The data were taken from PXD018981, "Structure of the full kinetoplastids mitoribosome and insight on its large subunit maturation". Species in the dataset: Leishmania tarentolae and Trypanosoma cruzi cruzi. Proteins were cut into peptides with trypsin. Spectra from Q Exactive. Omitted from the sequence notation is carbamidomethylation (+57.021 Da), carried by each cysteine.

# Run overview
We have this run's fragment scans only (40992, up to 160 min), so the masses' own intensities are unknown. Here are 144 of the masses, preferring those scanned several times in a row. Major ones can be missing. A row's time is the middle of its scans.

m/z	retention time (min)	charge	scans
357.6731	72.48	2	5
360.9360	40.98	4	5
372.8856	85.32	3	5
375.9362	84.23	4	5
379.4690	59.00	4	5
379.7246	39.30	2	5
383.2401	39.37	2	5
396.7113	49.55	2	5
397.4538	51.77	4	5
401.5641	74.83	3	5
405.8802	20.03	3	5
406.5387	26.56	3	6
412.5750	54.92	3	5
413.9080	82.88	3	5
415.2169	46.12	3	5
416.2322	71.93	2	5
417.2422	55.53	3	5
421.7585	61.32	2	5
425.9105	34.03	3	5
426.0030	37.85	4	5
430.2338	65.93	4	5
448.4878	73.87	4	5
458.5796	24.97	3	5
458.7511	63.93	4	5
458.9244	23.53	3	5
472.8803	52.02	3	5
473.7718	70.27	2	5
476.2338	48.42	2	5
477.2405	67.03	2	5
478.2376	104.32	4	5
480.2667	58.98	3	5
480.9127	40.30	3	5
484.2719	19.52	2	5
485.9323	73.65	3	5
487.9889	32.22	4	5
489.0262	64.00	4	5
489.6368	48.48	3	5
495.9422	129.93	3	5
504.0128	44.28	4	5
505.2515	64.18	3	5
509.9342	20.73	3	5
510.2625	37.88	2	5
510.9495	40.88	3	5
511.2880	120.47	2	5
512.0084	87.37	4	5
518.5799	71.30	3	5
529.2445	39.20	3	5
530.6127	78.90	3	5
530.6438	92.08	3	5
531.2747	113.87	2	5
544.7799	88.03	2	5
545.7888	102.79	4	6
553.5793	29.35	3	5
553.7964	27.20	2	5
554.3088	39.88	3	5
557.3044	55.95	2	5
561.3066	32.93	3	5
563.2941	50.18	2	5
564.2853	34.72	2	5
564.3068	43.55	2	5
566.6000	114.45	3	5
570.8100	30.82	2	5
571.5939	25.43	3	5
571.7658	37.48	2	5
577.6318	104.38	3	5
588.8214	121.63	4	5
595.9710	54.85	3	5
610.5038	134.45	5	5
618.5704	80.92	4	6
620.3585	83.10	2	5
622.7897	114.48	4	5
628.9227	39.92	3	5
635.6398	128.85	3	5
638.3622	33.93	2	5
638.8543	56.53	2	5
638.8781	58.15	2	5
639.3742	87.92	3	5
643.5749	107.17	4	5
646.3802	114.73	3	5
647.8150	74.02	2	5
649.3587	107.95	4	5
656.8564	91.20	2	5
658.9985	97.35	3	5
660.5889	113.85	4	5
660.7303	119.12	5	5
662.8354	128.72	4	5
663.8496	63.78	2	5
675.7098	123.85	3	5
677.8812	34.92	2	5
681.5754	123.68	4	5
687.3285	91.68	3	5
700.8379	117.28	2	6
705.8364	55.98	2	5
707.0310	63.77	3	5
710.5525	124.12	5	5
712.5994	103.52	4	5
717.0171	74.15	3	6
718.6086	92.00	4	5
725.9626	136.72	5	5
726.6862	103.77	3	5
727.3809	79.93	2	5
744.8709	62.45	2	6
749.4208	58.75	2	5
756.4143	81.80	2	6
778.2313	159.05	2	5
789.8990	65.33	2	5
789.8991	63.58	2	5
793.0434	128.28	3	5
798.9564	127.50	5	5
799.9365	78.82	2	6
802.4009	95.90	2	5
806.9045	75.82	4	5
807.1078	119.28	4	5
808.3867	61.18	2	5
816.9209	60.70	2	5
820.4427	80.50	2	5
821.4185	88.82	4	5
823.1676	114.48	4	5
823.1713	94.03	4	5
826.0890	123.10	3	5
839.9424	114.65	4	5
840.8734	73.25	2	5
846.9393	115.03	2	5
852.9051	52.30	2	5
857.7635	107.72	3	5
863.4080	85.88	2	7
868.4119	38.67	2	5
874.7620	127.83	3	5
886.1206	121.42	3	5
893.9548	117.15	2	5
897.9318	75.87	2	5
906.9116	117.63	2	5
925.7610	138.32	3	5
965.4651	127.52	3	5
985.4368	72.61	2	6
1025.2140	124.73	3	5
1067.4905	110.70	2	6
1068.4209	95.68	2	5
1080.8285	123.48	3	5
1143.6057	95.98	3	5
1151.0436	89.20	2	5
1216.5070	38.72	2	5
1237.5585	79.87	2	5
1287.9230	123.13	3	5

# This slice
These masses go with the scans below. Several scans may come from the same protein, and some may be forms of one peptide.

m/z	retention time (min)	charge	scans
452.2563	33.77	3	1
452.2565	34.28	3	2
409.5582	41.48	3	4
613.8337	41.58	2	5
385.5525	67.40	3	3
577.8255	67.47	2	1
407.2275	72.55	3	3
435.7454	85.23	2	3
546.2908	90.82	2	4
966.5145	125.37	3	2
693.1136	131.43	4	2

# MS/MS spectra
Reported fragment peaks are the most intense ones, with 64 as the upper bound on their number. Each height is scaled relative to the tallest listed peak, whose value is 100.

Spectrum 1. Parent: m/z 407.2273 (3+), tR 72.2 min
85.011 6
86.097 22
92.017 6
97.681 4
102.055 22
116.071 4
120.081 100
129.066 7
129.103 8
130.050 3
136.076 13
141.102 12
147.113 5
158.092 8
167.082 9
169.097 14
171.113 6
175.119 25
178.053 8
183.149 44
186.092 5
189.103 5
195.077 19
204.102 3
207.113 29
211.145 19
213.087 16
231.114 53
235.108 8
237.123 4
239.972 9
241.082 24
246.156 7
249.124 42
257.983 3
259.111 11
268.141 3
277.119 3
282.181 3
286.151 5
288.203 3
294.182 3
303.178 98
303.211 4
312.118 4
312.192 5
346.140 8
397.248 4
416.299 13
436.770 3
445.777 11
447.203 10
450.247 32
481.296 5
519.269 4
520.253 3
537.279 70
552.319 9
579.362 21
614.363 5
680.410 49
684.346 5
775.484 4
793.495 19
Identified fragments: y1 (147.11), y2 (303.21), y3 (416.30), y4 (579.36), y5 (680.41), y6 (793.50), y6 2+ (397.25), y7 2+ (445.78), y8 2+ (481.30), y1-H2O (129.10), y6-H2O (775.48), y7-H2O 2+ (436.77), b2-H2O (241.08), b3-H2O (312.12), a1 (102.06), internal APL (282.18), internal PLT-H2O (294.18), internal PLT (312.19), immonium L/I (86.10), immonium Y (136.08)
Rank 1: EEAPLTYLRK, confident, 99%
Protein: Uncharacterized protein (LtaPh_1507700, A0A640KDV4)
Probably co-isolated: EFSFGAR (2+), giving y1 (175.12), y2 (246.16), b2 (277.12), y3 (303.18), y4 (450.25), y5 (537.28), y6 (684.35)

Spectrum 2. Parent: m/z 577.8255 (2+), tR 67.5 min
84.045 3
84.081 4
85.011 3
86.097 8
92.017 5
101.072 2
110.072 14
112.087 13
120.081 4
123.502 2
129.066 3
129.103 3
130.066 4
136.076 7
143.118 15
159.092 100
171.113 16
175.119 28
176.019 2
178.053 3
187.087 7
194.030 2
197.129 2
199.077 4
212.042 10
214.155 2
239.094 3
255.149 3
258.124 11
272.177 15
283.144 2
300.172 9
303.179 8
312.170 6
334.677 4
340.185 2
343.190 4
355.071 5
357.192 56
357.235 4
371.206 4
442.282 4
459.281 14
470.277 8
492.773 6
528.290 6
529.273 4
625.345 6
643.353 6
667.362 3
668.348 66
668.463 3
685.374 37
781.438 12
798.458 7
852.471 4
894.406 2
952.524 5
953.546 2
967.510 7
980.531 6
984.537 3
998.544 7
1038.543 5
Identified fragments: y1 (175.12), y2 (303.18), y3 (459.28), y5 (685.37), y5 2+ (343.19), y6 (798.46), y7 (984.54), y7 2+ (492.77), y8 2+ (528.29), b2 (171.11), b3 (357.19), b4 (470.28), b7 (852.47), b8 (980.53), y5-H2O (667.36), y5-NH3 (668.35), y5-NH3 2+ (334.68), y6-NH3 (781.44), y7-NH3 (967.51), y8-NH3 (1038.54), a2 (143.12), a4 (442.28), internal AW (258.12), internal WL-CO (272.18), internal WL (300.17), internal LPE (340.19), internal AWL (371.21), immonium E-H2O (84.05), immonium L/I (86.10), immonium Q (101.07), immonium R-NH3 (112.09), immonium W (159.09)
Rank 1: VAWLPERQR, confident, 99%
Protein: Uncharacterized protein (LtaPh_1507700, A0A640KDV4)

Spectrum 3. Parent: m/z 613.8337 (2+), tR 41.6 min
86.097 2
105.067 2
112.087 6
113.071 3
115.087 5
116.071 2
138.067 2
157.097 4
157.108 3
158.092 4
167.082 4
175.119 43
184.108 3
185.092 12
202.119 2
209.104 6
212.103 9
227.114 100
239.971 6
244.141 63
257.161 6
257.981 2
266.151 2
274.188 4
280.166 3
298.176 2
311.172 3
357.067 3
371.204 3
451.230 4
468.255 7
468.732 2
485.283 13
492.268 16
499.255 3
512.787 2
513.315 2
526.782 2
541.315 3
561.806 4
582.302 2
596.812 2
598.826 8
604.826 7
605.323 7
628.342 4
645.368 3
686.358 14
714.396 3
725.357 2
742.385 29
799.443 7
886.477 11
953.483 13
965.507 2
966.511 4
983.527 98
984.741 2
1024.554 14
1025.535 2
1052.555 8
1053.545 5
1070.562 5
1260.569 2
Identified fragments: y1 (175.12), y2 (274.19), y4 (485.28), y6 (686.36), y7 (799.44), y8 (886.48), y9 (983.53), y9 2+ (492.27), b2 (244.14), b5 (541.32), b6 (628.34), b7 (742.39), b9 (953.48), b10 (1052.56), b10 2+ (526.78), y1-H2O (157.11), y1-NH3 (158.09), y2-NH3 (257.16), y3-NH3 (371.20), y4-NH3 (468.26), y5-NH3 (582.30), y10-NH3 2+ (561.81), b2-NH3 (227.11), b7-NH3 (725.36), b9-NH3 2+ (468.73), a5 (513.32), a10 (1024.55), p-H2O 2+ (604.83), p-NH3 2+ (605.32), internal PS-CO (157.10), internal PS-H2O (167.08), internal NP-CO (184.11), internal PS (185.09), internal NP (212.10), internal PSL-H2O (280.17), internal PSL (298.18), internal PNV (311.17), internal PSLSN (499.26), immonium L/I (86.10), immonium R-NH3 (112.09)
Rank 1: SRPSLSNPNVR, confident, 99%
Protein: Uncharacterized protein (LtaPh_1507700, A0A640KDV4)

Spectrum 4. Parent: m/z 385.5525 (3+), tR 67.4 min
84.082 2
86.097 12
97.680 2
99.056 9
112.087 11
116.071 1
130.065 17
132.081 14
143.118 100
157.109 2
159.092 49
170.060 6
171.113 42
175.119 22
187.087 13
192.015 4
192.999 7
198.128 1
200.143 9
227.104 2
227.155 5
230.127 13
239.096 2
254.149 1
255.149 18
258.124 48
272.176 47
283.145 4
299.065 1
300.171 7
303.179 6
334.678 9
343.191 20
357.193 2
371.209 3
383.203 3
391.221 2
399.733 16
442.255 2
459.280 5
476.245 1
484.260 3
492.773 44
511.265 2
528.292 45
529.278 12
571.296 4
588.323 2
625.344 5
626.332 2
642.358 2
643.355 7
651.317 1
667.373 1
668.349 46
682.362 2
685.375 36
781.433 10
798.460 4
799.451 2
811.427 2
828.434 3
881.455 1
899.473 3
Same neutral mass as scan 2, at another charge and at about the same time. Recurring here: scan 2's y1, y2, y3, y5, y5 2+, y6, y7 2+ and y8 2+.
Identified fragments: y1 (175.12), y2 (303.18), y3 (459.28), y4 (588.32), y5 (685.38), y5 2+ (343.19), y6 (798.46), y6 2+ (399.73), y7 2+ (492.77), y8 2+ (528.29), b2 (171.11), b3 (357.19), y1-H2O (157.11), y3-NH3 (442.26), y4-NH3 (571.30), y5-NH3 (668.35), y5-NH3 2+ (334.68), y6-NH3 (781.43), y6-NH3 2+ (391.22), y7-NH3 2+ (484.26), a2 (143.12), internal PE (227.10), internal AW (258.12), internal WL-CO (272.18), internal WL (300.17), internal AWL (371.21), internal PER (383.20), internal PERQ (511.27), immonium L/I (86.10), immonium R-NH3 (112.09), immonium W (159.09)
Rank 1: VAWLPERQR, confident, 99%
Protein: Uncharacterized protein (LtaPh_1507700, A0A640KDV4)

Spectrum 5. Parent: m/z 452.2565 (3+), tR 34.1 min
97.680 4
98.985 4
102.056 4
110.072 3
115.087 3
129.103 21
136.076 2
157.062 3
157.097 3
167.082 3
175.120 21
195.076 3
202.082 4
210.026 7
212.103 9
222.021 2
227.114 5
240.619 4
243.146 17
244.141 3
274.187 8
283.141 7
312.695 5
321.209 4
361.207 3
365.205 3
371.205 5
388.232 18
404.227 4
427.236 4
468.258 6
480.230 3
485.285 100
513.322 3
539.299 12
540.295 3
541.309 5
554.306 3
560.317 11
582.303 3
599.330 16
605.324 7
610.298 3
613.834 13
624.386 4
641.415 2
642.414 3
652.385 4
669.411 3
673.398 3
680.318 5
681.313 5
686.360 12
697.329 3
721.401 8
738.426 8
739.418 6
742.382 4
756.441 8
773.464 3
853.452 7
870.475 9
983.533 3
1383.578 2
Against scan 3, this peptide measures about 128.09 Da heavier. The peaks in common include scan 3's y1, y2, y4, y6 and y9. Shifted by that mass: that scan's b5 to 669.41 (b6 here), b6 to 756.44 (b7 here), b7 to 870.48 (b8 here).
Identified fragments: y1 (175.12), y2 (274.19), y3 (388.23), y4 (485.29), y4 2+ (243.15), y5 (599.33), y6 (686.36), y9 (983.53), y11 2+ (613.83), b6 (669.41), b7 (756.44), b8 (870.48), y3-NH3 (371.21), y4-NH3 (468.26), y5-NH3 (582.30), y11-NH3 2+ (605.32), b5-NH3 (539.30), b6-NH3 (652.39), b7-H2O (738.43), b7-NH3 (739.42), b8-NH3 (853.45), b8-NH3 2+ (427.24), a6 (641.42), internal SN (202.08), internal NP (212.10), internal SR (244.14)
Rank 1: KSRPSLSNPNVR, confident, 99%
Protein: Uncharacterized protein (LtaPh_1507700, A0A640KDV4)

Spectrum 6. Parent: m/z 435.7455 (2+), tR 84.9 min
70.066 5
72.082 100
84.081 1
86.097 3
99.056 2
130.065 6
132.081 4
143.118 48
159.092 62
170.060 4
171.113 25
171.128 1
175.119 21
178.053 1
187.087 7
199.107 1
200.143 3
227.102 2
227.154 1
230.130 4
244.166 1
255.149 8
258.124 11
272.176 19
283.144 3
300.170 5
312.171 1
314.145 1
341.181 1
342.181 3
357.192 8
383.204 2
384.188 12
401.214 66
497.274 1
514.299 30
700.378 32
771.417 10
Relative to scan 4, the neutral mass is about 284.16 Da lighter. The peaks in common include scan 4's b2, b3 and y1. Moved by the same mass: scan 4's y5 to 401.21 (y3 here), y6 to 514.30 (y4 here).
Identified fragments: y1 (175.12), y3 (401.21), y4 (514.30), y5 (700.38), y6 (771.42), b2 (171.11), b3 (357.19), y3-H2O (383.20), y3-NH3 (384.19), y4-NH3 (497.27), y5-NH3 2+ (342.18), a2 (143.12), internal PE-CO (199.11), internal PE (227.10), internal AW-CO (230.13), internal AW (258.12), internal WL-CO (272.18), internal WL (300.17), immonium P (70.07), immonium V (72.08), immonium L/I (86.10), immonium W (159.09)
Rank 1: VAWLPER, confident, 99%
Protein: Uncharacterized protein (LtaPh_1507700, A0A640KDV4)

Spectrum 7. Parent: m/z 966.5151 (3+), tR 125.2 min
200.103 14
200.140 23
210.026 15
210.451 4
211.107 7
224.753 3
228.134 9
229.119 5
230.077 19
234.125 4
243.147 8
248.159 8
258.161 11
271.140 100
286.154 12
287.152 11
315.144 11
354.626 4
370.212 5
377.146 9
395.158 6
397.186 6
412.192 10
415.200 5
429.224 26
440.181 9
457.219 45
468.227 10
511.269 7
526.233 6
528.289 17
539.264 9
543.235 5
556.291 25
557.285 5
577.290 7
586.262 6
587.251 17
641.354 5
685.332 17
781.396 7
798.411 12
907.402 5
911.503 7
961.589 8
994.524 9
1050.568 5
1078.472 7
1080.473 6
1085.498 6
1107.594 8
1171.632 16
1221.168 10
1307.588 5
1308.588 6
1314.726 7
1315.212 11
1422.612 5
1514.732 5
Identified fragments: y8 (961.59), y18 2+ (1050.57), y20 2+ (1171.63), y21 2+ (1221.17), b3 (271.14), b4 (457.22), b5 (556.29), b6 (685.33), b7 (798.41), b8 (911.50), y3-NH3 2+ (200.14), b5-NH3 (539.26), b7-NH3 (781.40), a3 (243.15), a4 (429.22), internal AQ (200.10), internal VE-H2O (211.11), internal VE (229.12), internal WV-CO (258.16), internal WV (286.15), internal QW-CO (287.15), internal QW (315.14), internal WVE-H2O (397.19), internal WVE (415.20)
Rank 1: AAQWVELLSSAHQTREEAPLTYLRK, probable, 90%
Protein: Uncharacterized protein (LtaPh_1507700, A0A640KDV4)

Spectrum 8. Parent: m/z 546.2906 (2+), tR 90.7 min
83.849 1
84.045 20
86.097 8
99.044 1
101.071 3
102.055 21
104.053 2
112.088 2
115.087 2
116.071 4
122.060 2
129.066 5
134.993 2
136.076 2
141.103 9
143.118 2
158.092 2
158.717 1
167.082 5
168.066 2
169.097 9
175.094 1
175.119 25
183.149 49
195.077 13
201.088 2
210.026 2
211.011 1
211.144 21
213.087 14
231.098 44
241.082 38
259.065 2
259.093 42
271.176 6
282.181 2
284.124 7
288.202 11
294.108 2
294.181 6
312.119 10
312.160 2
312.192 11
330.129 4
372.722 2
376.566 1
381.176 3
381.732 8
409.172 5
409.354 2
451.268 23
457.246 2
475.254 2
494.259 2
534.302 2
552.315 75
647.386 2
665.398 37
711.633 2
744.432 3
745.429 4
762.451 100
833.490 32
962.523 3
Compared with scan 1, the neutral mass is about 128.09 Da lighter. Shifted by that mass: scan 1's y2 to 175.12 (y1 here), y3 to 288.20 (y2 here), y4 to 451.27 (y3 here), y5 to 552.32 (y4 here), y6 to 665.40 (y5 here).
Identified fragments: y1 (175.12), y2 (288.20), y3 (451.27), y4 (552.32), y5 (665.40), y6 (762.45), y6 2+ (381.73), y7 (833.49), y8 (962.52), b2 (259.09), b3 (330.13), y1-NH3 (158.09), y2-NH3 (271.18), y4-H2O (534.30), y5-H2O (647.39), y6-H2O (744.43), y6-NH3 (745.43), y6-H2O 2+ (372.72), b2-H2O (241.08), b3-H2O (312.12), b4-H2O (409.17), a1 (102.06), a2 (231.10), internal AP-CO (141.10), internal AP (169.10), internal PL-CO (183.15), internal EA (201.09), internal PL (211.14), internal APL (282.18), internal PLT-H2O (294.18), internal PLT (312.19), internal PLTY (475.25), immonium E-H2O (84.05), immonium L/I (86.10), immonium R-NH3 (112.09), immonium Y (136.08)
Rank 1: EEAPLTYLR, confident, 99%
Protein: Uncharacterized protein (LtaPh_1507700, A0A640KDV4)

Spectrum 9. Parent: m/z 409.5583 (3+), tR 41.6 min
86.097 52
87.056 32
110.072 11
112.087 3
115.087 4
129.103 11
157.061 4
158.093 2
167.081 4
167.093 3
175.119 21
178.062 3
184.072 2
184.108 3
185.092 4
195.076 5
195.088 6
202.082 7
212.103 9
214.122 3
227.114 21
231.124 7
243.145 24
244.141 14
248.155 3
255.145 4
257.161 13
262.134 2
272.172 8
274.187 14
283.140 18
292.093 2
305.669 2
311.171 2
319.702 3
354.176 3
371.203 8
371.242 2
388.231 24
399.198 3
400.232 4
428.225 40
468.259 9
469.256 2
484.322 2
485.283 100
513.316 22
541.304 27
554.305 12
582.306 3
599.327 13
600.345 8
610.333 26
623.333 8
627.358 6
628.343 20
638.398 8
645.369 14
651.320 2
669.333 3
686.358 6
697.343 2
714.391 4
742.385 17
Same neutral mass as scan 3, at another charge and at about the same time. Shared peaks include that scan's b2, b5, b6, b7, y1, y2, y4 and y6.
Identified fragments: y1 (175.12), y2 (274.19), y3 (388.23), y4 (485.28), y4 2+ (243.15), y5 (599.33), y6 (686.36), b2 (244.14), b4 (428.23), b5 (541.30), b6 (628.34), b7 (742.39), y1-NH3 (158.09), y2-NH3 (257.16), y3-NH3 (371.20), y4-NH3 (468.26), y6-NH3 (669.33), b2-NH3 (227.11), b6-H2O (610.33), b6-H2O 2+ (305.67), a4 (400.23), a5 (513.32), a6 (600.35), a7 (714.39), internal PS-H2O (167.08), internal SN-H2O (184.07), internal NP-CO (184.11), internal PS (185.09), internal SN (202.08), internal NP (212.10), internal PNV (311.17), immonium L/I (86.10), immonium N (87.06), immonium R-NH3 (112.09)
Rank 1: SRPSLSNPNVR, confident, 99%
Protein: Uncharacterized protein (LtaPh_1507700, A0A640KDV4)

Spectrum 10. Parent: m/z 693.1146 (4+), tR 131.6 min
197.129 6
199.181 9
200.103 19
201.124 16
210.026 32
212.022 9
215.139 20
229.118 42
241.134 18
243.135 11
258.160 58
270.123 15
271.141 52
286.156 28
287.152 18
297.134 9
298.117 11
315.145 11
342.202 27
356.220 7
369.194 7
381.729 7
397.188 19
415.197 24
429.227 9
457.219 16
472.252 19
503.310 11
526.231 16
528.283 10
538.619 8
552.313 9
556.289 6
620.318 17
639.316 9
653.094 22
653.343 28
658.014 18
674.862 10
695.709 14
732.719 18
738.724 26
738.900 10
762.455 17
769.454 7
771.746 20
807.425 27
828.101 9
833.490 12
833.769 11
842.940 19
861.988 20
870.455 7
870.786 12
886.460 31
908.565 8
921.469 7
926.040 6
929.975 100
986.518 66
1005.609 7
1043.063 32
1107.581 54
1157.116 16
Compared with scan 7, this peptide measures about 128.09 Da lighter. Shared peaks include scan 7's b3, b4 and b5. Shifted by that mass, divided by the ion's charge: scan 7's y8 to 833.49 (y7 here), y18 2+ to 986.52 (y17 2+ here), y20 2+ to 1107.58 (y19 2+ here), y21 2+ to 1157.12 (y20 2+ here).
Identified fragments: y4 (552.31), y6 (762.46), y6 2+ (381.73), y7 (833.49), y11 2+ (674.86), y12 2+ (738.90), y13 2+ (807.43), y13 3+ (538.62), y14 2+ (842.94), y15 2+ (886.46), y16 2+ (929.98), y16 3+ (620.32), y17 2+ (986.52), y17 3+ (658.01), y18 2+ (1043.06), y18 3+ (695.71), y19 2+ (1107.58), y19 3+ (738.72), y20 2+ (1157.12), y20 3+ (771.75), y21 3+ (833.77), b3 (271.14), b4 (457.22), b5 (556.29), y16-NH3 2+ (921.47), a4 (429.23), internal LT-H2O (197.13), internal AQ (200.10), internal LS (201.12), internal LT (215.14), internal VE (229.12), internal EL (243.14), internal WV-CO (258.16), internal WV (286.16), internal QW-CO (287.15), internal QW (315.15), internal VEL (342.20), internal ELL (356.22), internal WVE-H2O (397.19), internal WVE (415.20), internal WVEL (528.28)
Rank 1: AAQWVELLSSAHQTREEAPLTYLR, confident, 99%
Protein: Uncharacterized protein (LtaPh_1507700, A0A640KDV4)

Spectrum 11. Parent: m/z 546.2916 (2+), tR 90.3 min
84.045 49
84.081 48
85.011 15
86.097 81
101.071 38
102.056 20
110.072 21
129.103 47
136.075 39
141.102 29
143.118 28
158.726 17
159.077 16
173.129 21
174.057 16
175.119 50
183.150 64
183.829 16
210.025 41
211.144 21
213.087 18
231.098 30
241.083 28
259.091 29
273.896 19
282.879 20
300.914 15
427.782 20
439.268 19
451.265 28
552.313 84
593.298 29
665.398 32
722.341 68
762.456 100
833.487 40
The same precursor as scan 8 and at about the same time. Shared peaks include scan 8's b2, y1, y3, y4, y5, y6 and y7.
Identified fragments: y1 (175.12), y3 (451.27), y4 (552.31), y5 (665.40), y6 (762.46), y7 (833.49), b2 (259.09), b2-H2O (241.08), a1 (102.06), a2 (231.10), internal PL-CO (183.15), internal PL (211.14), immonium E-H2O (84.05), immonium L/I (86.10), immonium Y (136.08)
Rank 1: EEAPLTYLR, confident, 99%
Protein: Uncharacterized protein (LtaPh_1507700, A0A640KDV4)

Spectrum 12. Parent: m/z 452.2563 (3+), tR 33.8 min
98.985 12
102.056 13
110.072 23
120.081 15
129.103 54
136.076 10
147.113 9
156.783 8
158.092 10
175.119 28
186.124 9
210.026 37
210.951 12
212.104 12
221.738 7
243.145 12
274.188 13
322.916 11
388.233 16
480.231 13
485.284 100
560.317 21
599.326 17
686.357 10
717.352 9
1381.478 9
Same precursor as scan 5 and at about the same time. Recurring here: scan 5's y1, y2, y3, y4, y4 2+, y5 and y6.
Identified fragments: y1 (175.12), y2 (274.19), y3 (388.23), y4 (485.28), y4 2+ (243.15), y5 (599.33), y6 (686.36), y1-NH3 (158.09), internal NP (212.10)
Rank 1: KSRPSLSNPNVR, confident, 99%
Protein: Uncharacterized protein (LtaPh_1507700, A0A640KDV4)

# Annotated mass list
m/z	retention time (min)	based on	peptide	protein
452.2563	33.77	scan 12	KSRPSLSNPNVR	Uncharacterized protein (A0A640KDV4)
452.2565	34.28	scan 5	KSRPSLSNPNVR	Uncharacterized protein (A0A640KDV4)
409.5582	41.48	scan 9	SRPSLSNPNVR	Uncharacterized protein (A0A640KDV4)
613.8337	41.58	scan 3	SRPSLSNPNVR	Uncharacterized protein (A0A640KDV4)
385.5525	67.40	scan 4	VAWLPERQR	Uncharacterized protein (A0A640KDV4)
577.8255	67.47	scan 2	VAWLPERQR	Uncharacterized protein (A0A640KDV4)
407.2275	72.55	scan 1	EEAPLTYLRK	Uncharacterized protein (A0A640KDV4)
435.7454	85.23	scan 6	VAWLPER	Uncharacterized protein (A0A640KDV4)
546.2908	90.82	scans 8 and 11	EEAPLTYLR	Uncharacterized protein (A0A640KDV4)
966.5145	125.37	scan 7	AAQWVELLSSAHQTREEAPLTYLRK	Uncharacterized protein (A0A640KDV4)
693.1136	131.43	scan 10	AAQWVELLSSAHQTREEAPLTYLR	Uncharacterized protein (A0A640KDV4)

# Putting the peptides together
- Scans 1, 2, 3, 4, 5, 6, 7, 8, 9, 10, 11 and 12: 8 peptides of Uncharacterized protein (LtaPh_1507700, A0A640KDV4). These scans cover residues 472-516 of its 655 residues.